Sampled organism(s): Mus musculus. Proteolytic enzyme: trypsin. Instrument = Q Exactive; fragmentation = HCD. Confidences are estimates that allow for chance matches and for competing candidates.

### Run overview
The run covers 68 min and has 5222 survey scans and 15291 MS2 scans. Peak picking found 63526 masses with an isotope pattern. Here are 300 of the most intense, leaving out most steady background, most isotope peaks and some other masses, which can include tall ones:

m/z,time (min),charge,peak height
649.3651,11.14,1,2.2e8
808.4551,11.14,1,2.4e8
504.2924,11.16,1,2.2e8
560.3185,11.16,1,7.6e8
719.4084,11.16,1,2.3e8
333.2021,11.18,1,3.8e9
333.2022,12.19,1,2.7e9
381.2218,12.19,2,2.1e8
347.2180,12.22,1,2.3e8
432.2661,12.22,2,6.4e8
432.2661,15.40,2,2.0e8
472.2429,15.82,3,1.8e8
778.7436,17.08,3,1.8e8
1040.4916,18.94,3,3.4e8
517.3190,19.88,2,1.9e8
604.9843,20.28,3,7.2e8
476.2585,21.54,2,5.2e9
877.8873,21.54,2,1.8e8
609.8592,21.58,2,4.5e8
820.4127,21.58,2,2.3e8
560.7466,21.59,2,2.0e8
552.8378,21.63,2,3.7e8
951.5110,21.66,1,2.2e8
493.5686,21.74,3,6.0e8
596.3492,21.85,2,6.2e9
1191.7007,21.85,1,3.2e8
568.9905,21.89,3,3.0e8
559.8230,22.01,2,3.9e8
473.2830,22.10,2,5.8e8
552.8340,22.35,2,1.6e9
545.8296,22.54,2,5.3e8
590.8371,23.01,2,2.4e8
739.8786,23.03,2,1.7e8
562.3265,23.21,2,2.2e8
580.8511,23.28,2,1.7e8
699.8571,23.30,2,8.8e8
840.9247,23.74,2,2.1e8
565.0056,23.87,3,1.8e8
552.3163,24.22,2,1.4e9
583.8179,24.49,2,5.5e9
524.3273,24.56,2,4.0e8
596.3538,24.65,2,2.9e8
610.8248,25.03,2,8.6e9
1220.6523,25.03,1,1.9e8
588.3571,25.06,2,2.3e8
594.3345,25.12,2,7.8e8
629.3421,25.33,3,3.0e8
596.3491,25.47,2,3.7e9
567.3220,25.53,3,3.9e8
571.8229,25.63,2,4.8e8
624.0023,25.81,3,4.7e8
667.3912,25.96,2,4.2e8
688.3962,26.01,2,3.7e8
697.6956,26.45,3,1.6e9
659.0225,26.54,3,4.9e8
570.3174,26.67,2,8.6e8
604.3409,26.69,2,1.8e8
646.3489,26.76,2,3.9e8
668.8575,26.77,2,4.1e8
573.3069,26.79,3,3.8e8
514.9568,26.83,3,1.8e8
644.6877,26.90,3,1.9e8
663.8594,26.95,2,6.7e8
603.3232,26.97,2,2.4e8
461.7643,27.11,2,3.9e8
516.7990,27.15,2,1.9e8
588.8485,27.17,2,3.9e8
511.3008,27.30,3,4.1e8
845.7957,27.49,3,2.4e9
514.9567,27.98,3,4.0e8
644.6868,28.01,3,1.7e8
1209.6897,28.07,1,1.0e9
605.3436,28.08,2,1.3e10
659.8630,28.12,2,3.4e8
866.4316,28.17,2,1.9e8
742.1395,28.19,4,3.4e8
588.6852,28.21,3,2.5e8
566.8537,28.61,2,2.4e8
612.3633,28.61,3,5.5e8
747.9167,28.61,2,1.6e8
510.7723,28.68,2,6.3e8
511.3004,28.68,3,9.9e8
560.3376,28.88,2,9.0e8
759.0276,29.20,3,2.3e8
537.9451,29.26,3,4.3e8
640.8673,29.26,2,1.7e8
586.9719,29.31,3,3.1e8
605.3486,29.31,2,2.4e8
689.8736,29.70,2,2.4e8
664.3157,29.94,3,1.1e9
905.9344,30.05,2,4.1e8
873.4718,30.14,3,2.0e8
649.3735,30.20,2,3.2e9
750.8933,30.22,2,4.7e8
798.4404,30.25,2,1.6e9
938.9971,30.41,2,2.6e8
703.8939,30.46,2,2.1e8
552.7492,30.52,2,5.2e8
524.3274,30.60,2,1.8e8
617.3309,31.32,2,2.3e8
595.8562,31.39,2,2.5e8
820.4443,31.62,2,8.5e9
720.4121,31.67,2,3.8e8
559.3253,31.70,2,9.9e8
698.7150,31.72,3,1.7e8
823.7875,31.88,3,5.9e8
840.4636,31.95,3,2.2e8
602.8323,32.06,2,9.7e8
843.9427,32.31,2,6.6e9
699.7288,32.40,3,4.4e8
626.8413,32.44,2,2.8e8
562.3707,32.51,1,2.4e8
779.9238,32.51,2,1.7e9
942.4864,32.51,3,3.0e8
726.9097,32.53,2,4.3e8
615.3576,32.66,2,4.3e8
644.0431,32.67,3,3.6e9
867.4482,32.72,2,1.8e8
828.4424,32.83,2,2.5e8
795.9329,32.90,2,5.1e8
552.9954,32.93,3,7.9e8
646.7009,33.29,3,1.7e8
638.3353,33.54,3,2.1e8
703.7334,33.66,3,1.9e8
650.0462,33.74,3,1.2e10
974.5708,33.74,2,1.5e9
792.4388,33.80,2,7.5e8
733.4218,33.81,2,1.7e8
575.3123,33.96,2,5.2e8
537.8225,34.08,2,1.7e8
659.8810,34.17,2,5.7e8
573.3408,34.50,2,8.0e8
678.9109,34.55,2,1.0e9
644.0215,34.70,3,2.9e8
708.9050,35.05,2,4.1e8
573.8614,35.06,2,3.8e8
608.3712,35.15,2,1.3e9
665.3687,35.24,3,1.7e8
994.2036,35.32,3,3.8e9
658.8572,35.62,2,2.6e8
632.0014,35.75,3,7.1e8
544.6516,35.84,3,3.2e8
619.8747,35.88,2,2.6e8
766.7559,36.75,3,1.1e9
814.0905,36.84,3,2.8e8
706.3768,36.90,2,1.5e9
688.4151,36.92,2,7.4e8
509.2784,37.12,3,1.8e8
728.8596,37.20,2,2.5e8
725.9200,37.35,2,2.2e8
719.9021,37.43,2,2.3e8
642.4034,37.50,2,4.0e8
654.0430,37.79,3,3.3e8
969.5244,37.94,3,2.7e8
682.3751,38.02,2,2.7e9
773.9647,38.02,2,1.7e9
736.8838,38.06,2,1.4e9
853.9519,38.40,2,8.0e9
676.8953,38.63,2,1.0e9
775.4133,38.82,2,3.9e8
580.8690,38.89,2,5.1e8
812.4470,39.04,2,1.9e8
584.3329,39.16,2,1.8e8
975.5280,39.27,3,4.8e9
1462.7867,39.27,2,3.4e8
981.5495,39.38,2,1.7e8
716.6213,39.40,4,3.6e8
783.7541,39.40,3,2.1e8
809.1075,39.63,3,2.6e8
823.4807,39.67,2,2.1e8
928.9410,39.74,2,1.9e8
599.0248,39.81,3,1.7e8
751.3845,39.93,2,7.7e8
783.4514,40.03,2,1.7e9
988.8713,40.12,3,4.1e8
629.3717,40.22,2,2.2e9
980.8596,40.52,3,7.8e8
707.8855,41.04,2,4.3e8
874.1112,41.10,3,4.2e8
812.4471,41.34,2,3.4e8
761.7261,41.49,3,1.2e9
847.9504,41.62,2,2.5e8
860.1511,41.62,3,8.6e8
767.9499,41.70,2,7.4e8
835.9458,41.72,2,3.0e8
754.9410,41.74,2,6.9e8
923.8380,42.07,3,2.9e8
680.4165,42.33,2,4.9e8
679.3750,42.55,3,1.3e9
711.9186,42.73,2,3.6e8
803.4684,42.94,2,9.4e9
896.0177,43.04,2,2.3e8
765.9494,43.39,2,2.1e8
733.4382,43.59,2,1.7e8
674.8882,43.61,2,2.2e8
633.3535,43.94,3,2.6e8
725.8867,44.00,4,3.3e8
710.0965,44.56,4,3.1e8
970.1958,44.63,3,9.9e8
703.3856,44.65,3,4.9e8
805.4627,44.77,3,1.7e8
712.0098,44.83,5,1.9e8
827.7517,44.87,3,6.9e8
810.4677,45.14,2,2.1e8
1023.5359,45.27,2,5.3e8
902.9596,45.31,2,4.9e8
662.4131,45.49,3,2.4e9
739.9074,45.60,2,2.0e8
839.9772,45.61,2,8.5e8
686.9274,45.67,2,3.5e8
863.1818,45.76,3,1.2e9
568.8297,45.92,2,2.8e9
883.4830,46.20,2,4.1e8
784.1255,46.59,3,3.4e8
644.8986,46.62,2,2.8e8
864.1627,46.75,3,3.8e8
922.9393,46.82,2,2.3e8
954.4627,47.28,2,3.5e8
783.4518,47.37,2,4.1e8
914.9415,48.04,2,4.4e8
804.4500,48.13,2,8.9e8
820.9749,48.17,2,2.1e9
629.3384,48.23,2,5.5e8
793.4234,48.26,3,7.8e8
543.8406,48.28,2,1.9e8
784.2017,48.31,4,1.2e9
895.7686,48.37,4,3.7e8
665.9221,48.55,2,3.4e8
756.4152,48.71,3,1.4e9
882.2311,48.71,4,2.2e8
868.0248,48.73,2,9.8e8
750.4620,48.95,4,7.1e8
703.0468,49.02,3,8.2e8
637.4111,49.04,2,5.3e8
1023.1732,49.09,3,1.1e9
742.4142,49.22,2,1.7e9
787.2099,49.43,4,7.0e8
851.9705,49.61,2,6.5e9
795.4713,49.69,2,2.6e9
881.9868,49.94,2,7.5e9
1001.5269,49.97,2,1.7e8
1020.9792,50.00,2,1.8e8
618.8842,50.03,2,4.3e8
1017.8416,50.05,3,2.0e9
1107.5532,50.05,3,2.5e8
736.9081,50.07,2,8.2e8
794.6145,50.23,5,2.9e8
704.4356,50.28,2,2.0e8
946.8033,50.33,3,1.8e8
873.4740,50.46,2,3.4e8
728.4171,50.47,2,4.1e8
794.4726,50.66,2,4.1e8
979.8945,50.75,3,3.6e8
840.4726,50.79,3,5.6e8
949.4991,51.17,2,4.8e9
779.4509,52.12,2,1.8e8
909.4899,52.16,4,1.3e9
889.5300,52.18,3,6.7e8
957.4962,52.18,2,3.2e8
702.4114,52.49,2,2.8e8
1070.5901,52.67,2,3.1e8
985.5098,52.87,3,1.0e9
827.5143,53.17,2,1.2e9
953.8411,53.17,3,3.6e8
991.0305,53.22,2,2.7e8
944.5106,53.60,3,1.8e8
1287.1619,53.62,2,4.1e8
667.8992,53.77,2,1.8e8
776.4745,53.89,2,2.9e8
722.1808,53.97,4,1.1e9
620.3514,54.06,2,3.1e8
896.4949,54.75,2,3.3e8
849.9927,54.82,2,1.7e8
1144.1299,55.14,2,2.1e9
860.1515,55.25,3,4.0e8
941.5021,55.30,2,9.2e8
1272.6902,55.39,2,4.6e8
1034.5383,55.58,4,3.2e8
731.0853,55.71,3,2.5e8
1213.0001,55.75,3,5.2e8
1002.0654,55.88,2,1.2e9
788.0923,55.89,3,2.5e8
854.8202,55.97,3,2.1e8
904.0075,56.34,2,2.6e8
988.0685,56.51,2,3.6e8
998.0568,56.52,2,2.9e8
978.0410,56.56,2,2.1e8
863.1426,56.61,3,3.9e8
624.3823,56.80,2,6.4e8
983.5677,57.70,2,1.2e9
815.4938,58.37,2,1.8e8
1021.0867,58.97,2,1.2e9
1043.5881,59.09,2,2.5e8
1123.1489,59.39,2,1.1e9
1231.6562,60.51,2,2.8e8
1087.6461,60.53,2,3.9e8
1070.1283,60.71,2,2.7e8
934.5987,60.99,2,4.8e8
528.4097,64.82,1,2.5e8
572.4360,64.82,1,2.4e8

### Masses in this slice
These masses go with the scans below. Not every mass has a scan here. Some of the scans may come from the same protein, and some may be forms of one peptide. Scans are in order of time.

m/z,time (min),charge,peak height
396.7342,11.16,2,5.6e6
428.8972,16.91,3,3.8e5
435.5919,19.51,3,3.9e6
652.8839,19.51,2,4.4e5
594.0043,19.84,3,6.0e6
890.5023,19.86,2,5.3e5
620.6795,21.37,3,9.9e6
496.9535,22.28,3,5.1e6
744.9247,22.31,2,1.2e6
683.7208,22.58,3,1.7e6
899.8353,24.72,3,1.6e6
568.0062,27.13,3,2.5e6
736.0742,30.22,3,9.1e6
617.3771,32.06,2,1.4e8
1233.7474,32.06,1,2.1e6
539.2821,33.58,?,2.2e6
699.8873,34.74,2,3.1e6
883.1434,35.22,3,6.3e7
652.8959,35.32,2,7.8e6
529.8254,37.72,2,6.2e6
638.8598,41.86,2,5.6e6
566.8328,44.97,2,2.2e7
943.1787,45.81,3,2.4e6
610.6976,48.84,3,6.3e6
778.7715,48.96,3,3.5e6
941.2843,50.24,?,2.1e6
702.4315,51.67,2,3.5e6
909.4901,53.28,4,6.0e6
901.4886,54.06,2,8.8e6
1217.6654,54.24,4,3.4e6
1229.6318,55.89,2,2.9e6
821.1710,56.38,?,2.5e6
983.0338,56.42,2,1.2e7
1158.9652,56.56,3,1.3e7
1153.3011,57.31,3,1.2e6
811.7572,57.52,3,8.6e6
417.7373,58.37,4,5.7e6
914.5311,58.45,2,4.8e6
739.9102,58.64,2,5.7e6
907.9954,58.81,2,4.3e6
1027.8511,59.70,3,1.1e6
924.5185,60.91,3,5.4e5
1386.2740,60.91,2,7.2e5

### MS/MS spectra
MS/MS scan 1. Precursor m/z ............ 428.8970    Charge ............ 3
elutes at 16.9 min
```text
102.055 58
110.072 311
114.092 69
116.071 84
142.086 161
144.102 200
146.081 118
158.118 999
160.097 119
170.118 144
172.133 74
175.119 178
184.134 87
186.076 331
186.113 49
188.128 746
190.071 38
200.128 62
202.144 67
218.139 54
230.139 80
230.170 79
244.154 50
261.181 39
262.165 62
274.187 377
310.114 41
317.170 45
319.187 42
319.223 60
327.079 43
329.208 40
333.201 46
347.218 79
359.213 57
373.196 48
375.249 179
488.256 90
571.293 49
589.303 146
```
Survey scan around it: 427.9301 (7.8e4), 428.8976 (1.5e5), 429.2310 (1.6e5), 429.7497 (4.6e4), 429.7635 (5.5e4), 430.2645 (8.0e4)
Leading candidate: [+229.1629]-EETIHGDVR
Confidence: firm
Protein: Xin actin-binding repeat-containing protein 2 (Xirp2, Q4U4S6)
Assignments: 102.055 imm. E | 110.072 imm. H | 175.119 y1 | 230.170 intact tag | 274.187 y2 | 310.114 int HGD | 359.213 b1 | 488.256 b2 | 571.293 b3-H2O | 589.303 b3

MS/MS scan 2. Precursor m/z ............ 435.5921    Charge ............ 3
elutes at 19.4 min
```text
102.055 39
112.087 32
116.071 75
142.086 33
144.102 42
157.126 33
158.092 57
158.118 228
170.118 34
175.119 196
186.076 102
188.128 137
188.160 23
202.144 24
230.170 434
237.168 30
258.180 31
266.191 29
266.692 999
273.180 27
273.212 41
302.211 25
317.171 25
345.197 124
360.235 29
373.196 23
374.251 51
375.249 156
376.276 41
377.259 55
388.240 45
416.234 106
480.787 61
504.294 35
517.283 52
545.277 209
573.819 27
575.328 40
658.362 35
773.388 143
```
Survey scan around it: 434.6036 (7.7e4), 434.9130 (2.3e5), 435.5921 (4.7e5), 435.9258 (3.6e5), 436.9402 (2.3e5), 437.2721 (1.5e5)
Leading candidate: [+229.1629]-DAELDK[+229.1629]R
Confidence: firm
Protein: Coiled-coil domain-containing protein 9 (Ccdc9, Q8VC31)
Assignments: 102.055 imm. E | 112.087 imm. R-NH3 | 158.092 y1-NH3 | 175.119 y1 | 230.170 intact tag | 258.180 y2-NH3²⁺ | 266.692 y2²⁺ | 345.197 b1 | 388.240 a2 | 416.234 b2 | 480.787 y6²⁺ | 517.283 a3 | 545.277 b3 | 658.362 b4 | 773.388 b5

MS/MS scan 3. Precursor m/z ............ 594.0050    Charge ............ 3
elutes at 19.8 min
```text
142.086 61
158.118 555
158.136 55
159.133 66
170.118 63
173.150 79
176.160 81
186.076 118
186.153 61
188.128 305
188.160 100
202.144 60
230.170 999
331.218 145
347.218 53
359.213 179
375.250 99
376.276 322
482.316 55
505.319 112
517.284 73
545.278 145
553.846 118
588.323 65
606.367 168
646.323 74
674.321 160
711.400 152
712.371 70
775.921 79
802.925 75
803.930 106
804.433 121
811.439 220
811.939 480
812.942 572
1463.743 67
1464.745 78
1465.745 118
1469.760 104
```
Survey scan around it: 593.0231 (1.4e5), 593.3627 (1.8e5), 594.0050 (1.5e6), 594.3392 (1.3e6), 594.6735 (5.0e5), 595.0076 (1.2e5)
Leading candidate: [+229.1629]-EGEEE[+14.0157]K[+229.1629]TEK[+229.1629]
Confidence: good
Protein: Ryanodine receptor 1 (Ryr1, E9PZQ0)
Assignments: 230.170 intact tag | 331.218 a1 | 359.213 b1 | 376.276 y1 | 482.316 y4²⁺ | 505.319 y2 | 517.284 a3 | 545.278 b3 | 553.846 y5²⁺ | 588.323 precursor-NH3³⁺ | 606.367 y3 | 646.323 a4 | 674.321 b4 | 711.400 y8²⁺

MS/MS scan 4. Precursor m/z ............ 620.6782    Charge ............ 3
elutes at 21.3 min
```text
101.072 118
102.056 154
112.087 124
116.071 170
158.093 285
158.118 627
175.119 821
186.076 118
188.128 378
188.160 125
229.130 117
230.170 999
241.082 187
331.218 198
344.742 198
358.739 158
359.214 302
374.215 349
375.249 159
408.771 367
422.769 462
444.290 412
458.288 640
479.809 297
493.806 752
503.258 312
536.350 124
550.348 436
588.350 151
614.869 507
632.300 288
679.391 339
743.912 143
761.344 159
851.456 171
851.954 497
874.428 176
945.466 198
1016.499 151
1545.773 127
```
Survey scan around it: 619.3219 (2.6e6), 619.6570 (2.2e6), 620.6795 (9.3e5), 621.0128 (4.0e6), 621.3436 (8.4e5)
Leading candidate: [+229.1629]-EK[+229.1629]QAALEEEQAR
Confidence: firm
Protein: Phosphatidylinositol-binding clathrin assembly protein (Picalm, Q7M6Y3)
Assignments: 101.072 imm. Q | 102.056 imm. E | 112.087 imm. R-NH3 | 158.093 y1-NH3 | 175.119 y1 | 229.130 y2-NH3 | 230.170 intact tag | 331.218 a1 | 358.739 b2²⁺ | 359.214 b1 | 374.215 y3 | 422.769 b3²⁺ | 458.288 b4²⁺ | 493.806 b5²⁺ | 503.258 y4 | 550.348 b6²⁺ | 614.869 b7²⁺ | 632.300 y5 | 679.391 b8²⁺ | 743.912 b9²⁺ | 761.344 y6 | 874.428 y7 | 945.466 y8 | 1016.499 y9

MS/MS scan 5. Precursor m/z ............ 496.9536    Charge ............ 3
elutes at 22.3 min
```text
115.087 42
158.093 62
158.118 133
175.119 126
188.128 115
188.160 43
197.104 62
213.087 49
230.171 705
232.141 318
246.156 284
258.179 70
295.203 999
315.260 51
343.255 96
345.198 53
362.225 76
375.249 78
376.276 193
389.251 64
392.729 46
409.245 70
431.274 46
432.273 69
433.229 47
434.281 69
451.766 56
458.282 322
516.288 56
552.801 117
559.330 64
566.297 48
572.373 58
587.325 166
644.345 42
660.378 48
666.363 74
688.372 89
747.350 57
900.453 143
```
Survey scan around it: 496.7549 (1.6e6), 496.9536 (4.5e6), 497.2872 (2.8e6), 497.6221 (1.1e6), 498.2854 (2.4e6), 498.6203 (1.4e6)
Leading candidate: [+229.1629]-LDETPDGRK[+229.1629]
Confidence: firm
Protein: Glycerol-3-phosphate acyltransferase 1, mitochondrial (Gpam, Q61586)
Assignments: 213.087 int PD | 230.171 intact tag | 258.179 y2-NH3²⁺ | 295.203 y3²⁺ | 315.260 a1 | 343.255 b1 | 376.276 y1 | 392.729 y5-NH3²⁺ | 451.766 y6²⁺ | 458.282 b2 | 516.288 y7²⁺ | 559.330 a3 | 572.373 y3-NH3 | 587.325 b3 | 660.378 a4 | 688.372 b4 | 900.453 b6

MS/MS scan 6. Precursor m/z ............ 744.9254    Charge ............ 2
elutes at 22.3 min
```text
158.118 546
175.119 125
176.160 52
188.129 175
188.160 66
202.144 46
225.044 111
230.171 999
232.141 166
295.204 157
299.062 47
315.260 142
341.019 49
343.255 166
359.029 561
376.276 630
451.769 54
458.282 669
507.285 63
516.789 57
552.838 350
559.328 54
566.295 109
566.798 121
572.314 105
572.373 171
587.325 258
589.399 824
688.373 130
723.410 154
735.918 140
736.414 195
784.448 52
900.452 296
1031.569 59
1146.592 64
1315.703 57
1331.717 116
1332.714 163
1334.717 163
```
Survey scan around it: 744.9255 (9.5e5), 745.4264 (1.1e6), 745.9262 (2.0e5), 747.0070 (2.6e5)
The same neutral mass as scan 5, in a different charge state and at about the same time. The peaks in common include scan 5's b1, b2, b3, b4, b6, y1 and y6²⁺.
Leading candidate: [+229.1629]-LDETPDGRK[+229.1629]
Confidence: firm
Protein: Glycerol-3-phosphate acyltransferase 1, mitochondrial (Gpam, Q61586)
Assignments: 230.171 intact tag | 315.260 a1 | 343.255 b1 | 376.276 y1 | 451.769 y6²⁺ | 458.282 b2 | 507.285 y7-H2O²⁺ | 559.328 a3 | 572.373 y3-NH3 | 587.325 b3 | 589.399 y3 | 688.373 b4 | 735.918 precursor-H2O²⁺ | 736.414 precursor-NH3²⁺ | 784.448 y5-NH3 | 900.452 b6 | 1031.569 y7 | 1146.592 y8

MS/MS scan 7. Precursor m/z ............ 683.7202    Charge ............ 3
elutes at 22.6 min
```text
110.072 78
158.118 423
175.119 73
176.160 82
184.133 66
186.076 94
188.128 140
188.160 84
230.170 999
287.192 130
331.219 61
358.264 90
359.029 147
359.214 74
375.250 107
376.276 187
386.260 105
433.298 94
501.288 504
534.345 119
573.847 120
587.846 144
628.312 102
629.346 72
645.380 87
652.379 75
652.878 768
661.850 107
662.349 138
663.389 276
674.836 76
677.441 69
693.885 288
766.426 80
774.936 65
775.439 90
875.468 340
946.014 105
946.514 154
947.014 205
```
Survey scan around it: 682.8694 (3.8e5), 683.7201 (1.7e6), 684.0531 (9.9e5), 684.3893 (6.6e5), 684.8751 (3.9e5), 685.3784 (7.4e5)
Leading candidate: [+229.1629]-GVDQTSK[+229.1629]PDETGK[+229.1629]
Confidence: firm
Protein: Zinc finger protein 638 (Zfp638, E9QML5)
Assignments: 230.170 intact tag | 287.192 b1 | 358.264 a2 | 376.276 y1 | 386.260 b2 | 433.298 y2 | 501.288 b3 | 534.345 y3 | 587.846 b7²⁺ | 629.346 b4 | 645.380 y4-H2O | 663.389 y4 | 693.885 b9²⁺ | 766.426 y10-NH3²⁺ | 774.936 y10²⁺ | 775.439 y10²⁺ M+1 | 875.468 y6

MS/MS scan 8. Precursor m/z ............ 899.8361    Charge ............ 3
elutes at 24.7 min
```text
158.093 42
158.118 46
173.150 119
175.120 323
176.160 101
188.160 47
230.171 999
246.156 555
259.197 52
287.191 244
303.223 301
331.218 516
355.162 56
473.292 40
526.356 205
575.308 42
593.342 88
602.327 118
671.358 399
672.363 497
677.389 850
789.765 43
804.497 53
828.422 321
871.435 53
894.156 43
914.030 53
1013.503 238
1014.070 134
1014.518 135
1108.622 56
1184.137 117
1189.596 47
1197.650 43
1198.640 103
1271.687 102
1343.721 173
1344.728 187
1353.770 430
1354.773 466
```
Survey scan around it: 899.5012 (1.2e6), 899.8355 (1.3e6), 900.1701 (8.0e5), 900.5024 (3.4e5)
Leading candidate: [+229.1629]-TPQDAEK[+229.1629]DPAK[+229.1629]PEQVEAR selected as M+1
Confidence: firm
Protein: Perilipin-3 (Plin3, Q9DBG5)
Assignments: 158.093 y1-NH3 | 175.120 y1 | 230.171 intact tag | 246.156 y2 | 303.223 a1 | 331.218 b1 | 355.162 int PEQ | 473.292 int K[+229.1629]D | 526.356 int PAK[+229.1629] | 593.342 y8²⁺ | 602.327 y5 | 671.358 b4 | 672.363 b8²⁺ | 677.389 y10²⁺ | 828.422 y7 | 871.435 b6 | 1343.721 b8 | 1344.728 b8 M+1 | 1353.770 y10 | 1354.773 y10 M+1

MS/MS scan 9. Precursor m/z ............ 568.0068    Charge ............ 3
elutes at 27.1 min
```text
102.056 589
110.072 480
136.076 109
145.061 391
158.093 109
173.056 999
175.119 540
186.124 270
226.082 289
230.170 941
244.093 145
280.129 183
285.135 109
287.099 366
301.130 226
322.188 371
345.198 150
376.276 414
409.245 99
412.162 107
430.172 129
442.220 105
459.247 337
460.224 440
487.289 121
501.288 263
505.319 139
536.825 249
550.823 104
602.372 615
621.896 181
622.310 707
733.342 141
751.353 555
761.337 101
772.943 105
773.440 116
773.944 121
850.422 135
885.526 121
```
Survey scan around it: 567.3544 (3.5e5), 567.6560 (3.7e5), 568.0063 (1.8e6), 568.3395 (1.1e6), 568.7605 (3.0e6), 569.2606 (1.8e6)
Leading candidate: [+229.1629]-DDK[+229.1629]PSVPEK[+229.1629]
Confidence: firm
Protein: Xin actin-binding repeat-containing protein 2 (Xirp2, Q4U4S6)
Assignments: 102.056 imm. E | 230.170 intact tag | 345.198 b1 | 376.276 y1 | 409.245 b3²⁺ | 460.224 b2 | 501.288 b5²⁺ | 505.319 y2 | 550.823 b6²⁺ | 602.372 y3 | 621.896 y7²⁺ | 885.526 y6

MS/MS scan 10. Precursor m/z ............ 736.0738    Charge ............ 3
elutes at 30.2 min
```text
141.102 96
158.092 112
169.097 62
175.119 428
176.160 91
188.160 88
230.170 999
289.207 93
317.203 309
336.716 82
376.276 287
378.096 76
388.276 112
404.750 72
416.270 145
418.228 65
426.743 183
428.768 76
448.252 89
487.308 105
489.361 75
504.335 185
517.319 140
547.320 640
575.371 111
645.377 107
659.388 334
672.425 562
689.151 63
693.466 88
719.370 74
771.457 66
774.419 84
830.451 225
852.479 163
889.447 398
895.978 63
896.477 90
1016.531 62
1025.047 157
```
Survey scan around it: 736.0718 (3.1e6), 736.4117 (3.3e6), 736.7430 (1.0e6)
Leading candidate: [+229.1629]-SVTQEDIQK[+229.1629]GDVSSVR
Confidence: firm
Protein: Xin actin-binding repeat-containing protein 2 (Xirp2, Q4U4S6)
Assignments: 158.092 y1-NH3 | 175.119 y1 | 230.170 intact tag | 289.207 a1 | 317.203 b1 | 388.276 a2 | 416.270 b2 | 448.252 y4 | 517.319 b3 | 547.320 y5 | 645.377 b4 | 659.388 y10²⁺ | 719.370 y7 | 774.419 b5 | 830.451 b11²⁺ | 889.447 b6 | 895.978 y14²⁺ | 896.477 y14²⁺ M+1

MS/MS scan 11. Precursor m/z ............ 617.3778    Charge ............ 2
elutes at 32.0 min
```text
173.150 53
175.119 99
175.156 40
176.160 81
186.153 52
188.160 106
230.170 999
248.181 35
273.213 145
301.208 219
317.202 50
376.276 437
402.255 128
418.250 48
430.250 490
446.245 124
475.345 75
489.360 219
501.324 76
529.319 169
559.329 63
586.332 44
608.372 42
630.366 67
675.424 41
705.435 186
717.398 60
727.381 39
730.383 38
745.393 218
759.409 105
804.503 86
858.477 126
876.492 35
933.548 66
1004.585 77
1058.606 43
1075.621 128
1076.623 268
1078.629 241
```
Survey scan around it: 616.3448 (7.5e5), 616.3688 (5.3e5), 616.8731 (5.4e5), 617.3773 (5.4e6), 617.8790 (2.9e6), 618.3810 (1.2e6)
Leading candidate: [+229.1629]-SELAEVK[+229.1629]
Confidence: good
Protein: EMILIN-2 (Emilin2, Q8K482)
Assignments: 230.170 intact tag | 317.202 b1 | 376.276 y1 | 418.250 a2 | 446.245 b2 | 475.345 y2 | 559.329 b3 | 608.372 precursor-H2O²⁺ | 630.366 b4 | 675.424 y4 | 759.409 b5 | 858.477 b6

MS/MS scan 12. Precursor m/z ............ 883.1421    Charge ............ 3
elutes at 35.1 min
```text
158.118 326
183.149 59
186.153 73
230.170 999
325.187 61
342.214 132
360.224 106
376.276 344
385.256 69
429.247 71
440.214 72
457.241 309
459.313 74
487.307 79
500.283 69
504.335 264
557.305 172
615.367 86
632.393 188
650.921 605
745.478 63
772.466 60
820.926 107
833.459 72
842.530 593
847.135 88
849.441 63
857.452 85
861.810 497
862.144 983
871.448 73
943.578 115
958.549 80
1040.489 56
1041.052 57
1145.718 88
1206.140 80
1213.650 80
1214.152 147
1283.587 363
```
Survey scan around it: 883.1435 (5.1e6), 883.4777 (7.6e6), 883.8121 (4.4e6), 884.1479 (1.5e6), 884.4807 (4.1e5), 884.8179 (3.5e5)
Leading candidate: [+229.1629]-IRDEM[+15.9949]VATEQ[+0.9840]ERTPLQQK[+229.1629]
Confidence: fair
Other contenders: [+229.1629]-IRDEM[+15.9949]VATEQERTPLQQK[+229.1629] selected as M+1 [speculative]
Protein: Sarcoplasmic/endoplasmic reticulum calcium ATPase 2 (Atp2a2, O55143)
Assignments under the best match: 230.170 intact tag | 376.276 y1 | 487.307 y2-NH3 | 504.335 y2 | 615.367 y3-NH3 | 632.393 y3 | 745.478 y4 | 842.530 y5 | 861.810 precursor-CH4SO³⁺ | 862.144 precursor-CH4SO³⁺ M+1 | 943.578 y6

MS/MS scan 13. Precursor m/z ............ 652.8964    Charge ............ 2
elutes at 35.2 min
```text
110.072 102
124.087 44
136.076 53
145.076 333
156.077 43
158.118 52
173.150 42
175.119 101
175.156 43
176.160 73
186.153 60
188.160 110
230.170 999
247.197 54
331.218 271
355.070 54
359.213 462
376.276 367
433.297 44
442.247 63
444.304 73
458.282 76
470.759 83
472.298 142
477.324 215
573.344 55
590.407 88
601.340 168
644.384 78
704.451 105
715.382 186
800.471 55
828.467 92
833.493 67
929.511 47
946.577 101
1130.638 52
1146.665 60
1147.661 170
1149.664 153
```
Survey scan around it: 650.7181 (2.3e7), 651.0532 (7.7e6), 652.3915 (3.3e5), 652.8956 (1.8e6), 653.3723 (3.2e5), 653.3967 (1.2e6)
Leading candidate: [+229.1629]-EIENLTK[+229.1629]
Confidence: firm
Protein: Filamin A-interacting protein 1-like (Filip1l, Q6P6L0)
Assignments: 230.170 intact tag | 331.218 a1 | 359.213 b1 | 376.276 y1 | 444.304 a2 | 472.298 b2 | 477.324 y2 | 573.344 a3 | 590.407 y3 | 601.340 b3 | 644.384 precursor-NH3²⁺ | 704.451 y4 | 715.382 b4 | 800.471 a5 | 828.467 b5 | 833.493 y5 | 929.511 b6 | 946.577 y6

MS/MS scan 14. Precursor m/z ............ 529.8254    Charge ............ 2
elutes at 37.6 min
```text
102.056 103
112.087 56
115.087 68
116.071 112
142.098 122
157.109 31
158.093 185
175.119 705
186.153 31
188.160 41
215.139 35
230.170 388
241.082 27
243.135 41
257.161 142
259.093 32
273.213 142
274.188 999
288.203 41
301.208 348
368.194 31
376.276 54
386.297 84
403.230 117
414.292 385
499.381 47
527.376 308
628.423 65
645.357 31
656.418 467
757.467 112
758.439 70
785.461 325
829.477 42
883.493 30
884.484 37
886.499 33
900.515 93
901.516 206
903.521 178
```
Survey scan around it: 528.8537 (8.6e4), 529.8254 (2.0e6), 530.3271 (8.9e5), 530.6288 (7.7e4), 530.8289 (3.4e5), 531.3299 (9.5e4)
Leading candidate: [+229.1629]-ALLEEVR
Confidence: firm
Protein: KIF-binding protein (Kifbp, Q6ZPU9)
Assignments: 102.056 imm. E | 112.087 imm. R-NH3 | 157.109 y1-H2O | 158.093 y1-NH3 | 175.119 y1 | 215.139 int LE-CO | 230.170 intact tag | 241.082 int EE-H2O | 243.135 int LE | 257.161 y2-NH3 | 259.093 int EE | 273.213 a1 | 274.188 y2 | 301.208 b1 | 386.297 a2 | 403.230 y3 | 414.292 b2 | 499.381 a3 | 527.376 b3 | 628.423 a4 | 645.357 y5 | 656.418 b4 | 757.467 a5 | 758.439 y6 | 785.461 b5

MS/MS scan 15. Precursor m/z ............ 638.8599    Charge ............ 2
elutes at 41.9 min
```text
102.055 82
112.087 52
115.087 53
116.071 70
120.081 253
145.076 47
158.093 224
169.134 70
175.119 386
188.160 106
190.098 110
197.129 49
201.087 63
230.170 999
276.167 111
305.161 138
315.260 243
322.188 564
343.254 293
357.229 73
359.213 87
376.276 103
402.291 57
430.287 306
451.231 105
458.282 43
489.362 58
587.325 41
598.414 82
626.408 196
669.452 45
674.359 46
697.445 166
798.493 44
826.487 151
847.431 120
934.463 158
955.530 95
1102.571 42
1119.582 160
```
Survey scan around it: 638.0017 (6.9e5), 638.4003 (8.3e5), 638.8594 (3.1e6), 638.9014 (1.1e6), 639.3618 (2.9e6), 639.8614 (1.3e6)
Leading candidate: [+229.1629]-LSPVAEEFR
Confidence: firm
Protein: Apolipoprotein A-I (Apoa1, Q00623)
Assignments: 102.055 imm. E | 112.087 imm. R-NH3 | 120.081 imm. F | 158.093 y1-NH3 | 169.134 int PV-CO | 175.119 y1 | 197.129 int PV | 201.087 int AE | 230.170 intact tag | 305.161 y2-NH3 | 315.260 a1 | 322.188 y2 | 343.254 b1 | 402.291 a2 | 430.287 b2 | 451.231 y3 | 598.414 a4 | 626.408 b4 | 669.452 a5 | 697.445 b5 | 798.493 a6 | 826.487 b6 | 847.431 y7 | 934.463 y8 | 955.530 b7

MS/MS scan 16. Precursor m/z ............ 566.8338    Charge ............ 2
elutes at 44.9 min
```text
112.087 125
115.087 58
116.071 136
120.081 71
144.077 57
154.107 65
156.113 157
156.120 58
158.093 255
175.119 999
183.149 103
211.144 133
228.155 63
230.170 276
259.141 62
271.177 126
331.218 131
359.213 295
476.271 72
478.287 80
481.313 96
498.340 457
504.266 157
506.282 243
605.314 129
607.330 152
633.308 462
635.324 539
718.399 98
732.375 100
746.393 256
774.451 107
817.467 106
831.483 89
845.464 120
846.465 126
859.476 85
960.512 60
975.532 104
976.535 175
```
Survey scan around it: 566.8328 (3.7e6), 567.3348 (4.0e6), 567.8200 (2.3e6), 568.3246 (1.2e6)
Leading candidate: [+229.1629]-EFEPLLR
Confidence: firm
Protein: Phosphatidylinositol 3,4,5-trisphosphate 5-phosphatase 2 (Inppl1, Q6P549) (or a close relative)
Assignments: 112.087 imm. R-NH3 | 120.081 imm. F | 158.093 y1-NH3 | 175.119 y1 | 183.149 int PL-CO | 211.144 int PL | 230.170 intact tag | 271.177 y2-NH3 | 331.218 a1 | 359.213 b1 | 478.287 a2 | 481.313 y4-NH3 | 498.340 y4 | 506.282 b2 | 607.330 a3 | 635.324 b3 | 732.375 b4 | 774.451 y6 | 817.467 a5 | 845.464 b5 | 846.465 b5 M+1

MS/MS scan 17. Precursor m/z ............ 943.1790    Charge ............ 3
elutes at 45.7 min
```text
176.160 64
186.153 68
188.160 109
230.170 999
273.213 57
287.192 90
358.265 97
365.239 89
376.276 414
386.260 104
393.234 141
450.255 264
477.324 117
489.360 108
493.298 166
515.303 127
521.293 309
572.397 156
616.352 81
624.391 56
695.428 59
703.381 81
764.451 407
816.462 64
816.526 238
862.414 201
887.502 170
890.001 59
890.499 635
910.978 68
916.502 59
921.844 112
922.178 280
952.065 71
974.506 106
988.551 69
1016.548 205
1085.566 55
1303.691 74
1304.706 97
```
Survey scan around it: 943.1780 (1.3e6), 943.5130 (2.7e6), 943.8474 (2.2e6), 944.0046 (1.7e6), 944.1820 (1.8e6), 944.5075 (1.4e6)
Leading candidate: [+229.1629]-YGAPEDEELK[+229.1629]TQQPFM[+15.9949]LK[+229.1629]
Confidence: good
Protein: Tubulin-specific chaperone E (Tbce, Q8CIV8)
Assignments: 230.170 intact tag | 358.265 y1-H2O | 365.239 a1 | 376.276 y1 | 393.234 b1 | 450.255 b2 | 489.360 y2 | 493.298 a3 | 521.293 b3 | 572.397 y3-CH4SO | 862.414 b6 | 921.844 precursor-CH4SO³⁺ | 922.178 precursor-CH4SO³⁺ M+1 | 974.506 b13²⁺

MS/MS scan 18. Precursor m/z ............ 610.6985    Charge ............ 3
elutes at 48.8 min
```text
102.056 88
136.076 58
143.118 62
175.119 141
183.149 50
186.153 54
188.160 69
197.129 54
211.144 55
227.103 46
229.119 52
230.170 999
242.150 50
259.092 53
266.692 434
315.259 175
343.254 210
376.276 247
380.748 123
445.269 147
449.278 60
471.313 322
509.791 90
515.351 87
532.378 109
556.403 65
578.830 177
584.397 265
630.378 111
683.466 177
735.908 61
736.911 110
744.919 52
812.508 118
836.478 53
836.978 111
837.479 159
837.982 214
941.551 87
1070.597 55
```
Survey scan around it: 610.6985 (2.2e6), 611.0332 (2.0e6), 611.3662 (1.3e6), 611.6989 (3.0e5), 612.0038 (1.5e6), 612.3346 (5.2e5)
Leading candidate: [+229.1629]-IEQDLLEK[+100.0160]RK[+229.1629]
Confidence: good
Protein: Nexilin (Nexn, Q7TPW1)
Assignments: 102.056 imm. E | 230.170 intact tag | 266.692 y2²⁺ | 315.259 a1 | 343.254 b1 | 376.276 y1 | 380.748 y3²⁺ | 445.269 y4²⁺ | 515.351 y2-NH3 | 532.378 y2 | 735.908 y9-NH3²⁺ | 941.551 b6 | 1070.597 b7

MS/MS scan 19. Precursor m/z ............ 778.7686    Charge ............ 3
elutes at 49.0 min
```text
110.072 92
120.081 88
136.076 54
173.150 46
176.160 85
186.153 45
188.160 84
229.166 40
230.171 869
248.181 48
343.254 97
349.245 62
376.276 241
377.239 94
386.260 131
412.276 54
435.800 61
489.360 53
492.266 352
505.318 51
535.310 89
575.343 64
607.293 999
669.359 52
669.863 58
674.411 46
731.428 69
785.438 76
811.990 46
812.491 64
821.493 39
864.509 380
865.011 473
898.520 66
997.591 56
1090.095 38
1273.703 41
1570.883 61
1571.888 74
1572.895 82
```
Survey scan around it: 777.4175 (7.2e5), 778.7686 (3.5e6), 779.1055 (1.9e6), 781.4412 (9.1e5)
Leading candidate: [+229.1629]-FDDPK[+229.1629]FEVID[-18.0106]K[+229.1629]PQS
Confidence: fair
Other contenders: [+229.1629]-FDDPK[+229.1629]FEVIDK[+229.1629]PQS[-18.0106] [speculative]
Protein: ATP synthase peripheral stalk subunit F6, mitochondrial (Atp5pf, P97450)
Assignments under the best match: 120.081 imm. F | 230.171 intact tag | 349.245 a1 | 377.239 b1 | 492.266 b2 | 607.293 b3 | 669.359 b7²⁺ | 669.863 b7²⁺ M+1 | 731.428 int PK[+229.1629]FE | 785.438 y5 | 864.509 y11²⁺ | 865.011 y11²⁺ M+1 | 898.520 y6 | 997.591 y7 | 1273.703 y9

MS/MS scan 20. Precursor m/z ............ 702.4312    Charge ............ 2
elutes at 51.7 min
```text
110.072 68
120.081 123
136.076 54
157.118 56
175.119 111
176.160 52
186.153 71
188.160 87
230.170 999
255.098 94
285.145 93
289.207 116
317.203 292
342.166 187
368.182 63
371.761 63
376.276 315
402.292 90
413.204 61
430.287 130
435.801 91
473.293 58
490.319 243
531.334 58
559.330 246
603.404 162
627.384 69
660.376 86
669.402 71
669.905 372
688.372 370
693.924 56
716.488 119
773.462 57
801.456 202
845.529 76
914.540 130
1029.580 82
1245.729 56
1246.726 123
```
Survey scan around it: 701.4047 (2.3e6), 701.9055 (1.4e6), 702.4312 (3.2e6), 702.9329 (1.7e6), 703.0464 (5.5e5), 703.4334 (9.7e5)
Leading candidate: [+229.1629]-SLEELLNK[+229.1629]
Confidence: firm
Protein: Exocyst complex component 2 (Exoc2, Q9D4H1)
Assignments: 230.170 intact tag | 289.207 a1 | 317.203 b1 | 376.276 y1 | 402.292 a2 | 430.287 b2 | 473.293 y2-NH3 | 490.319 y2 | 531.334 a3 | 559.330 b3 | 603.404 y3 | 660.376 a4 | 688.372 b4 | 716.488 y4 | 773.462 a5 | 801.456 b5 | 845.529 y5 | 914.540 b6

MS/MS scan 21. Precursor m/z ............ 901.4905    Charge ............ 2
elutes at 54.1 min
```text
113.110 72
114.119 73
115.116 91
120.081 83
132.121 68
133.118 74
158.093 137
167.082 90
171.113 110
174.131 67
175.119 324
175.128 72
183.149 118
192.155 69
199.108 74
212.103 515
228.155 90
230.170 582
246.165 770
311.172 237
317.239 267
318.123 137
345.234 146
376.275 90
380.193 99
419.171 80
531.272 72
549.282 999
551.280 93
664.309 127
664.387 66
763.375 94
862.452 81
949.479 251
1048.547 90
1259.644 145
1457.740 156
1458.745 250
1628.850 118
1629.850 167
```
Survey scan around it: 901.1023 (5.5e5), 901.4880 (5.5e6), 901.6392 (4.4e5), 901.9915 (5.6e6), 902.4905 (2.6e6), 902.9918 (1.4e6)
Leading candidate: unknown

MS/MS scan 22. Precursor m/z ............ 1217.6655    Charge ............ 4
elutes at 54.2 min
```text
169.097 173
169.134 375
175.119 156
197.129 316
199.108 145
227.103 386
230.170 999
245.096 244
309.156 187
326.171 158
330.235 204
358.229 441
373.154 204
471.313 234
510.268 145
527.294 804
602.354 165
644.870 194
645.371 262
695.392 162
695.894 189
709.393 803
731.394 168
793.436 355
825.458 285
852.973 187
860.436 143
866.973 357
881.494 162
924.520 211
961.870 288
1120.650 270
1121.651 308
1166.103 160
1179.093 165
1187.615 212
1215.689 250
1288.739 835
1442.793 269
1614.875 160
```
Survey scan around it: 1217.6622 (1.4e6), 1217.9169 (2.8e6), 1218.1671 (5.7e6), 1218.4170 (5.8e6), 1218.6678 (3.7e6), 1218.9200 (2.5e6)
Leading candidate: [+229.1629]-QLMEEAK[+229.1629]EPAFPELK[+229.1629]PNLEPM[+15.9949]QPEVPAPVVGLQPPASR
Confidence: good
Protein: Proline-rich protein 33 (Prr33, Q8C494)
Assignments: 169.097 int PA | 169.134 int VP-CO | 175.119 y1 | 197.129 int VP | 199.108 int EP-CO | 227.103 int EP | 230.170 intact tag | 245.096 int PM[+15.9949] | 326.171 int PEV | 330.235 a1 | 358.229 b1 | 373.154 int PM[+15.9949]Q | 471.313 b2 | 510.268 y5-NH3 | 527.294 y5 | 602.354 b3 | 644.870 b7²⁺ | 645.371 b7²⁺ M+1 | 709.393 b8²⁺ | 731.394 b4 | 793.436 b10²⁺ | 825.458 y8 | 860.436 b5 | 866.973 b11²⁺ | 924.520 y9 | 1120.650 y11 | 1121.651 y11 M+1 | 1288.739 b7

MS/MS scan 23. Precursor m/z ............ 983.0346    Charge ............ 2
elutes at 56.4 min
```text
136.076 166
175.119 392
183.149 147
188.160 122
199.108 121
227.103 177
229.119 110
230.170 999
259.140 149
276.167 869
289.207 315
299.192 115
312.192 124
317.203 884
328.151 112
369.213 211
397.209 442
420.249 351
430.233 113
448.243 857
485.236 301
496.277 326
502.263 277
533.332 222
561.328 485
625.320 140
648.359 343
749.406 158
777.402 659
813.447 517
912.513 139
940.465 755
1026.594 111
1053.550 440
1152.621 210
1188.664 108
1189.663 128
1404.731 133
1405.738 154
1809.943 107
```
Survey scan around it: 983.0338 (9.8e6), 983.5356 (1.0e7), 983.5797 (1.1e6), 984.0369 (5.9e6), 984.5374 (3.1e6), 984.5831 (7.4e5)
Leading candidate: [+229.1629]-SMLSEYIVPLTPETR
Confidence: firm
Protein: Ryanodine receptor 1 (Ryr1, E9PZQ0)
Assignments: 136.076 imm. Y | 175.119 y1 | 199.108 int TP | 227.103 int PE | 230.170 intact tag | 259.140 y2-NH3 | 276.167 y2 | 289.207 a1 | 312.192 int PLT | 317.203 b1 | 328.151 int TPE | 420.249 a2 | 430.233 b2-H2O | 448.243 b2 | 485.236 y4-NH3 | 502.263 y4 | 533.332 a3 | 561.328 b3 | 648.359 b4 | 749.406 a5 | 777.402 b5 | 813.447 y7 | 912.513 y8 | 940.465 b6 | 1053.550 b7 | 1152.621 b8 | 1188.664 y10 | 1189.663 y10 M+1 | 1404.731 y12 | 1405.738 y12 M+1

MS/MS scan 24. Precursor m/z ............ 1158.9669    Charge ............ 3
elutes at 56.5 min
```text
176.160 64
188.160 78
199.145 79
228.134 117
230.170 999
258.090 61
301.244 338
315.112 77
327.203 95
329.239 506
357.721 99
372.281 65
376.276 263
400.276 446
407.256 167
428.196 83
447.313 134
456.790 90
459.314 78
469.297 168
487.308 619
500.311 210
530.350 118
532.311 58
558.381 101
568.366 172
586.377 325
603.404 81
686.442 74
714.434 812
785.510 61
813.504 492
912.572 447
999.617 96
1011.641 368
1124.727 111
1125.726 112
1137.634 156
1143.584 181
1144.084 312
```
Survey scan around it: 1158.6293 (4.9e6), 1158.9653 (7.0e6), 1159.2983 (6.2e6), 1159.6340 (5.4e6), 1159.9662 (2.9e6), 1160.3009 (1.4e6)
Leading candidate: [+229.1629]-VASVQVVVIPC[+57.0215]GITNALSEEDREALM[+15.9949]AK[+229.1629] selected as M+1
Confidence: good
Protein: Bifunctional glutamate/proline--tRNA ligase (Eprs1, Q8CGC7)
Assignments: 199.145 int VV | 228.134 int VQ | 230.170 intact tag | 258.090 int PC[+57.0215] | 301.244 a1 | 315.112 int PC[+57.0215]G | 327.203 int VQV | 329.239 b1 | 372.281 a2 | 376.276 y1 | 400.276 b2 | 428.196 int IPC[+57.0215]G | 447.313 y2 | 459.314 a3 | 469.297 b3-H2O | 487.308 b3 | 500.311 y7-CH4SO²⁺ | 530.350 y3-CH4SO | 532.311 y7²⁺ | 558.381 a4 | 568.366 b4-H2O | 586.377 b4 | 686.442 a5 | 714.434 b5 | 785.510 a6 | 813.504 b6 | 912.572 b7 | 999.617 y7-CH4SO | 1011.641 b8 | 1124.727 b9 | 1125.726 b9 M+1

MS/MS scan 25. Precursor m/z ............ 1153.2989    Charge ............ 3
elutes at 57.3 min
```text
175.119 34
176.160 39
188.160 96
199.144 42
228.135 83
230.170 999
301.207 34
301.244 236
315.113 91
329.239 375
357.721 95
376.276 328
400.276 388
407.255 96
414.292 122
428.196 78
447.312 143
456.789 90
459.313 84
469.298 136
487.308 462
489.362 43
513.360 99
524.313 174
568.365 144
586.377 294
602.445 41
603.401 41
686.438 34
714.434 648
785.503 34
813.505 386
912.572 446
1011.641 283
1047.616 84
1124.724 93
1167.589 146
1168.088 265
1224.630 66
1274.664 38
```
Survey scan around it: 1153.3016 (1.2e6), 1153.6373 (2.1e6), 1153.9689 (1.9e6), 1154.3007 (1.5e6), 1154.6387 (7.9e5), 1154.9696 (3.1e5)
Leading candidate: [+229.1629]-VASVQVVVIPC[+57.0215]GITNALSEEDREALMAK[+229.1629]
Confidence: good
Protein: Bifunctional glutamate/proline--tRNA ligase (Eprs1, Q8CGC7)
Assignments: 199.144 int VV | 228.135 int VQ | 230.170 intact tag | 301.244 a1 | 315.113 int PC[+57.0215]G | 329.239 b1 | 376.276 y1 | 400.276 b2 | 428.196 int IPC[+57.0215]G | 447.312 y2 | 459.313 a3 | 469.298 b3-H2O | 487.308 b3 | 524.313 y7²⁺ | 568.365 b4-H2O | 586.377 b4 | 686.438 a5 | 714.434 b5 | 813.505 b6 | 912.572 b7 | 1011.641 b8 | 1047.616 y7 | 1124.724 b9 | 1167.589 y19²⁺ | 1168.088 y19²⁺ M+1 | 1274.664 y9-NH3

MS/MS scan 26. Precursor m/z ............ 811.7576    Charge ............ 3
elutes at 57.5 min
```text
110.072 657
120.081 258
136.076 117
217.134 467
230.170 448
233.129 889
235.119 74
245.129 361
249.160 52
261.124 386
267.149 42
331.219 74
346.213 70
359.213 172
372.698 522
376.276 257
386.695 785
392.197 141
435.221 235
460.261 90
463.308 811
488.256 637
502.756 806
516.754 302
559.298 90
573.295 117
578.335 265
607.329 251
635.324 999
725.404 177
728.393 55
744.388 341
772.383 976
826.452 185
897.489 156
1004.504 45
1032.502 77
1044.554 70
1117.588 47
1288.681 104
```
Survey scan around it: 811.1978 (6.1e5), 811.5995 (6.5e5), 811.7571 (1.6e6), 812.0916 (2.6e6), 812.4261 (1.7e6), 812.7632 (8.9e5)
Leading candidate: [+229.1629]-EEFHPYIPFFATFDSK[+229.1629]
Confidence: firm
Protein: Calsequestrin-1 (Casq1, O09165)
Assignments: 110.072 imm. H | 120.081 imm. F | 136.076 imm. Y | 217.134 int PF-CO | 230.170 intact tag | 233.129 int PY-CO | 235.119 int HP | 245.129 int PF | 261.124 int PY | 331.219 a1 | 359.213 b1 | 376.276 y1 | 386.695 b4²⁺ | 392.197 int PFF | 435.221 b5²⁺ | 460.261 a2 | 463.308 y2 | 488.256 b2 | 516.754 b6²⁺ | 573.295 b7²⁺ | 578.335 y3 | 607.329 a3 | 635.324 b3 | 725.404 y4 | 744.388 a4 | 772.383 b4 | 826.452 y5 | 897.489 y6 | 1004.504 a6 | 1032.502 b6 | 1044.554 y7 | 1288.681 y9

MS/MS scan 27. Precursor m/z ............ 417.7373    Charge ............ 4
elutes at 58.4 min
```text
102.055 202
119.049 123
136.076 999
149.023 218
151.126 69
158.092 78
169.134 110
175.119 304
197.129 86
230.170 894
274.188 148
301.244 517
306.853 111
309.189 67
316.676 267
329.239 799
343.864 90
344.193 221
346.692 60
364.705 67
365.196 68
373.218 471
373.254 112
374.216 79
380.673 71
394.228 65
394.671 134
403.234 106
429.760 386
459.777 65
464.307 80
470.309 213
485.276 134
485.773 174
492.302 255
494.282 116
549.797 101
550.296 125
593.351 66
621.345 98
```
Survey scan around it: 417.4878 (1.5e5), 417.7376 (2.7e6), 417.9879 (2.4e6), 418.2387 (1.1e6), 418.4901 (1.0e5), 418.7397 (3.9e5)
Leading candidate: no confident match

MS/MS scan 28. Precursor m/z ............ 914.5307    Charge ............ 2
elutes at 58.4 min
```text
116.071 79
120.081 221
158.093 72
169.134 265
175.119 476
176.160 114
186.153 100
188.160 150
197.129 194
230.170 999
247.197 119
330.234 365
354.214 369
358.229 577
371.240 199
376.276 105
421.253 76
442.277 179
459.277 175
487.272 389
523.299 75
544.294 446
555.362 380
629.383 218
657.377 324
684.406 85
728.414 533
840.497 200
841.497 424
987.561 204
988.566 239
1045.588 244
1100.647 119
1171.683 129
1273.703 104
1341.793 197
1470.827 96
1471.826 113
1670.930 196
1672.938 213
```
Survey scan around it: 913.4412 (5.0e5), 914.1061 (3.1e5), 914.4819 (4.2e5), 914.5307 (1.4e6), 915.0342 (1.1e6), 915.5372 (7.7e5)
Leading candidate: [+229.1629]-QEGLALFGVELAPVR
Confidence: firm
Protein: Pre-B-cell leukemia transcription factor-interacting protein 1 (Pbxip1, Q3TVI8)
Assignments: 120.081 imm. F | 158.093 y1-NH3 | 169.134 int PV-CO | 175.119 y1 | 197.129 int PV | 230.170 intact tag | 330.234 a1 | 354.214 y3-NH3 | 358.229 b1 | 371.240 y3 | 442.277 y4 | 459.277 a2 | 487.272 b2 | 544.294 b3 | 555.362 y5 | 629.383 a4 | 657.377 b4 | 684.406 y6 | 728.414 b5 | 840.497 y8 | 841.497 b6 | 987.561 y9 | 988.566 b7 | 1045.588 b8 | 1100.647 y10 | 1171.683 y11 | 1273.703 b10 | 1341.793 y13 | 1470.827 y14 | 1471.826 y14 M+1

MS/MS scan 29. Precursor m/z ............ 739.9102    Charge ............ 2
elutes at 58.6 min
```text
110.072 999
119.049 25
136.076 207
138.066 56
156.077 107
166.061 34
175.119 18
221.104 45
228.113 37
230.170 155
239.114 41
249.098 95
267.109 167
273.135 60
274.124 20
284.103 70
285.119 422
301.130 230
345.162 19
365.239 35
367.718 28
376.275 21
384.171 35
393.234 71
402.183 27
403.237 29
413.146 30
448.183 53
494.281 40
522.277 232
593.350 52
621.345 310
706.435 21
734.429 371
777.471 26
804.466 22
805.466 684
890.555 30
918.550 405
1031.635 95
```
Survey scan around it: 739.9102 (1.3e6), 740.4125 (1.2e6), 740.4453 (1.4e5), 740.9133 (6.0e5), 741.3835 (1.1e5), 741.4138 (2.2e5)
Leading candidate: [+229.1629]-YEVLALLYHE
Confidence: firm
Protein: Calsequestrin-1 (Casq1, O09165)
Assignments: 110.072 imm. H | 136.076 imm. Y | 230.170 intact tag | 267.109 y2-H2O | 273.135 int YH-CO | 285.119 y2 | 301.130 int YH | 365.239 a1 | 393.234 b1 | 448.183 y3 | 494.281 a2 | 522.277 b2 | 593.350 a3 | 621.345 b3 | 706.435 a4 | 734.429 b4 | 777.471 a5 | 805.466 b5 | 890.555 a6 | 918.550 b6 | 1031.635 b7

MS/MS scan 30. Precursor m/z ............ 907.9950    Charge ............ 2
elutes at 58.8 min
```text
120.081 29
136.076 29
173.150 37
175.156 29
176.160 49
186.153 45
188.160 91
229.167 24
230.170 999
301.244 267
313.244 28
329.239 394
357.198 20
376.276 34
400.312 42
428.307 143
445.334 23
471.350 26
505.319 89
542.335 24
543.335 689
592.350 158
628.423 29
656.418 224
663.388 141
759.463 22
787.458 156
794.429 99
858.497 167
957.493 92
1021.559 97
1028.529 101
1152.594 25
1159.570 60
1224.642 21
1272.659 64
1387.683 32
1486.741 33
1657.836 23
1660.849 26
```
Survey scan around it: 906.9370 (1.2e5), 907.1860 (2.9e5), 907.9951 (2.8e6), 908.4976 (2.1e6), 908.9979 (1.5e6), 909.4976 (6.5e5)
Leading candidate: [+229.1629]-VVDLMAYMASK[+229.1629]E
Confidence: firm
Protein: Glyceraldehyde-3-phosphate dehydrogenase (Gapdh, P16858)
Assignments: 136.076 imm. Y | 230.170 intact tag | 301.244 a1 | 329.239 b1 | 400.312 a2 | 428.307 b2 | 505.319 y2 | 543.335 b3 | 592.350 y3 | 628.423 a4 | 656.418 b4 | 663.388 y4 | 759.463 a5 | 787.458 b5 | 794.429 y5 | 858.497 b6 | 957.493 y6 | 1021.559 b7 | 1028.529 y7 | 1152.594 b8 | 1159.570 y8 | 1272.659 y9 | 1387.683 y10 | 1486.741 y11

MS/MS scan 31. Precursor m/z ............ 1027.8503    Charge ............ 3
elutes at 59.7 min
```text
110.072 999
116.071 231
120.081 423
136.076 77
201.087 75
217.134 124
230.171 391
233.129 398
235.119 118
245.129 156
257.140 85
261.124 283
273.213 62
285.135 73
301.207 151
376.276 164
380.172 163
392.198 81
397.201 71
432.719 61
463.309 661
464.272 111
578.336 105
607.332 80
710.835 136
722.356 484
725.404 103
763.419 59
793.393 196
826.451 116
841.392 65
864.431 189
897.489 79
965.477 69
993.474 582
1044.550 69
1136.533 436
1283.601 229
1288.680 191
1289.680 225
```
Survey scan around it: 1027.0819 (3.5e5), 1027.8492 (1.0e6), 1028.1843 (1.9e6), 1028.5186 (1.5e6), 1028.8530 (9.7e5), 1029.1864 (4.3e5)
Compared with scan 26, the neutral mass is about 648.28 Da heavier. Shared peaks include scan 26's y1, y2, y3, y4, y5, y6, y7 and y9. Moved by the same mass, divided by the ion's charge: scan 26's b2 to 1136.533 (b8 here), b3 to 1283.601 (b9 here), b4²⁺ to 710.835 (b10²⁺ here).
Leading candidate: [+229.1629]-AYE[+14.0157]DAAEE[+14.0157]FHPYIPFFATFDSK[+229.1629]
Confidence: good
Protein: Calsequestrin-1 (Casq1, O09165)
Assignments: 110.072 imm. H | 120.081 imm. F | 136.076 imm. Y | 201.087 int AE | 217.134 int PF-CO | 230.171 intact tag | 233.129 int PY-CO | 235.119 int HP | 245.129 int PF | 257.140 int FH-CO | 261.124 int PY | 273.213 a1 | 285.135 int FH | 301.207 b1 | 376.276 y1 | 392.198 int PFF | 463.309 y2 | 464.272 b2 | 578.336 y3 | 607.332 b3 | 710.835 b10²⁺ | 722.356 b4 | 725.404 y4 | 793.393 b5 | 826.451 y5 | 864.431 b6 | 897.489 y6 | 965.477 a7 | 993.474 b7 | 1044.550 y7 | 1136.533 b8 | 1283.601 b9 | 1288.680 y9 | 1289.680 y9 M+1

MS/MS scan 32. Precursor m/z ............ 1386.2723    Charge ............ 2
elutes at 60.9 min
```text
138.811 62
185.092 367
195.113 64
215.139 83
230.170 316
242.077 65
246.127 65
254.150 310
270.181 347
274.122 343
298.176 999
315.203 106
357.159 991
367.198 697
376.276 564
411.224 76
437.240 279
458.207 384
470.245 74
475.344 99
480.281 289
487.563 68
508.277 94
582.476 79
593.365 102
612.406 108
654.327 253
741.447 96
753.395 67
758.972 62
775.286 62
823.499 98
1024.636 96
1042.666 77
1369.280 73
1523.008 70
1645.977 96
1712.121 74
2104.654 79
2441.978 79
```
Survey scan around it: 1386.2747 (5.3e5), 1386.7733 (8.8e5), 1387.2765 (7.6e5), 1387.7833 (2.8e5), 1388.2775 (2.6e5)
Leading candidate: [+42.0106]-AALC[+57.0215]LTVNAGNPPLEALLAVEHVK[+229.1629]
Confidence: good
Protein: Bifunctional glutamate/proline--tRNA ligase (Eprs1, Q8CGC7)
Assignments: 185.092 b2 | 195.113 int PP | 215.139 int LT | 230.170 intact tag | 246.127 int LC[+57.0215]-CO | 270.181 a3 | 274.122 int LC[+57.0215] | 298.176 b3 | 376.276 y1 | 411.224 int PLEA | 437.240 int PPLE | 458.207 b4 | 475.344 y2 | 508.277 int PPLEA | 612.406 y3 | 654.327 b6-H2O | 741.447 y4 | 753.395 b7-H2O | 1024.636 y7

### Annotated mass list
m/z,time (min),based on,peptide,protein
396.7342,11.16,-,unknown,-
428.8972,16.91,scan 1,[+229.1629]-EETIHGDVR,Xirp2
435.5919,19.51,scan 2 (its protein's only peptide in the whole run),[+229.1629]-DAELDK[+229.1629]R,Ccdc9 (rests on one peptide)
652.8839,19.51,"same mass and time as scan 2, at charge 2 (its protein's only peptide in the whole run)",[+229.1629]-DAELDK[+229.1629]R,Ccdc9 (rests on one peptide)
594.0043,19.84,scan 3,[+229.1629]-EGEEE[+14.0157]K[+229.1629]TEK[+229.1629],Ryr1
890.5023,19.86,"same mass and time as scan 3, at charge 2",[+229.1629]-EGEEE[+14.0157]K[+229.1629]TEK[+229.1629],Ryr1
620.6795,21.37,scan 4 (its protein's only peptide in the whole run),[+229.1629]-EK[+229.1629]QAALEEEQAR,Picalm (rests on one peptide)
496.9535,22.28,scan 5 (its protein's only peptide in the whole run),[+229.1629]-LDETPDGRK[+229.1629],Gpam (rests on one peptide)
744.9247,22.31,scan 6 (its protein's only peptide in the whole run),[+229.1629]-LDETPDGRK[+229.1629],Gpam (rests on one peptide)
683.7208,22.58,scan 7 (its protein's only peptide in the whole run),[+229.1629]-GVDQTSK[+229.1629]PDETGK[+229.1629],Zfp638 (rests on one peptide)
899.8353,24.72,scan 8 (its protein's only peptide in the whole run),[+229.1629]-TPQDAEK[+229.1629]DPAK[+229.1629]PEQVEAR selected as M+1,Plin3 (rests on one peptide)
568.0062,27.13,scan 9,[+229.1629]-DDK[+229.1629]PSVPEK[+229.1629],Xirp2
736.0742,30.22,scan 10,[+229.1629]-SVTQEDIQK[+229.1629]GDVSSVR,Xirp2
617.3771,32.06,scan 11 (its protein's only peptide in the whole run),[+229.1629]-SELAEVK[+229.1629],Emilin2 (rests on one peptide)
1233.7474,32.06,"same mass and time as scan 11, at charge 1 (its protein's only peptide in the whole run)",[+229.1629]-SELAEVK[+229.1629],Emilin2 (rests on one peptide)
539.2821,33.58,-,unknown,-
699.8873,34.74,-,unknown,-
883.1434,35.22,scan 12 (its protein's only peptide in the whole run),[+229.1629]-IRDEM[+15.9949]VATEQ[+0.9840]ERTPLQQK[+229.1629] (uncertain),Atp2a2 (rests on one peptide)
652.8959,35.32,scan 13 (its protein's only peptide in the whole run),[+229.1629]-EIENLTK[+229.1629],Filip1l (rests on one peptide)
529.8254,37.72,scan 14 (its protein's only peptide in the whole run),[+229.1629]-ALLEEVR,Kifbp (rests on one peptide)
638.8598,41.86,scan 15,[+229.1629]-LSPVAEEFR,Apoa1
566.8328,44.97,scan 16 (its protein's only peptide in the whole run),[+229.1629]-EFEPLLR,Inppl1 (or a close relative) (rests on one peptide)
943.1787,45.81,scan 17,[+229.1629]-YGAPEDEELK[+229.1629]TQQPFM[+15.9949]LK[+229.1629],Tbce
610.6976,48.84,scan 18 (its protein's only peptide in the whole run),[+229.1629]-IEQDLLEK[+100.0160]RK[+229.1629],Nexn (rests on one peptide)
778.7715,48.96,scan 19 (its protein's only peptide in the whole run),[+229.1629]-FDDPK[+229.1629]FEVID[-18.0106]K[+229.1629]PQS (site uncertain),Atp5pf (rests on one peptide)
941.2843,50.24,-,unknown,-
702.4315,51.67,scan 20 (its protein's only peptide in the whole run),[+229.1629]-SLEELLNK[+229.1629],Exoc2 (rests on one peptide)
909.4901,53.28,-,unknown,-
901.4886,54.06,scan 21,unknown,-
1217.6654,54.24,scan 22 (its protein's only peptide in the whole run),[+229.1629]-QLMEEAK[+229.1629]EPAFPELK[+229.1629]PNLEPM[+15.9949]QPEVPAPVVGLQPPASR,Prr33 (rests on one peptide)
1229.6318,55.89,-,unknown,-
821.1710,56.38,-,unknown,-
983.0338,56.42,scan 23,[+229.1629]-SMLSEYIVPLTPETR,Ryr1
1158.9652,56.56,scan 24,[+229.1629]-VASVQVVVIPC[+57.0215]GITNALSEEDREALM[+15.9949]AK[+229.1629] selected as M+1,Eprs1
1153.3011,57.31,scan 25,[+229.1629]-VASVQVVVIPC[+57.0215]GITNALSEEDREALMAK[+229.1629],Eprs1
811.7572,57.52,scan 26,[+229.1629]-EEFHPYIPFFATFDSK[+229.1629],Casq1
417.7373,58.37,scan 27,unknown,-
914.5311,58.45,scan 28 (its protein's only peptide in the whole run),[+229.1629]-QEGLALFGVELAPVR,Pbxip1 (rests on one peptide)
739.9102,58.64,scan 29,[+229.1629]-YEVLALLYHE,Casq1
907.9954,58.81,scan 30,[+229.1629]-VVDLMAYMASK[+229.1629]E,Gapdh
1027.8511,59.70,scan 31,[+229.1629]-AYE[+14.0157]DAAEE[+14.0157]FHPYIPFFATFDSK[+229.1629],Casq1
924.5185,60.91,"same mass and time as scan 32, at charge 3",[+42.0106]-AALC[+57.0215]LTVNAGNPPLEALLAVEHVK[+229.1629],Eprs1
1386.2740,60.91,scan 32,[+42.0106]-AALC[+57.0215]LTVNAGNPPLEALLAVEHVK[+229.1629],Eprs1

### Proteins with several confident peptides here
- Scans 1, 9 and 10: 3 peptides of Xin actin-binding repeat-containing protein 2 (Xirp2, Q4U4S6). These scans cover residues 1112-1120, 1145-1160 and 2501-2509 of its 3784 residues.
- Scans 3 and 23: 2 peptides of Ryanodine receptor 1 (Ryr1, E9PZQ0). These scans cover residues 1730-1744 and 2829-2837 of its 5035 residues.
- Scans 24, 25 and 32: 2 peptides of Bifunctional glutamate/proline--tRNA ligase (Eprs1, Q8CGC7). These scans cover residues 2-25 and 1299-1326 of its 1512 residues.
- Scans 26, 29 and 31: 3 peptides of Calsequestrin-1 (Casq1, O09165). These scans cover residues 64-73 and 196-217 of its 405 residues.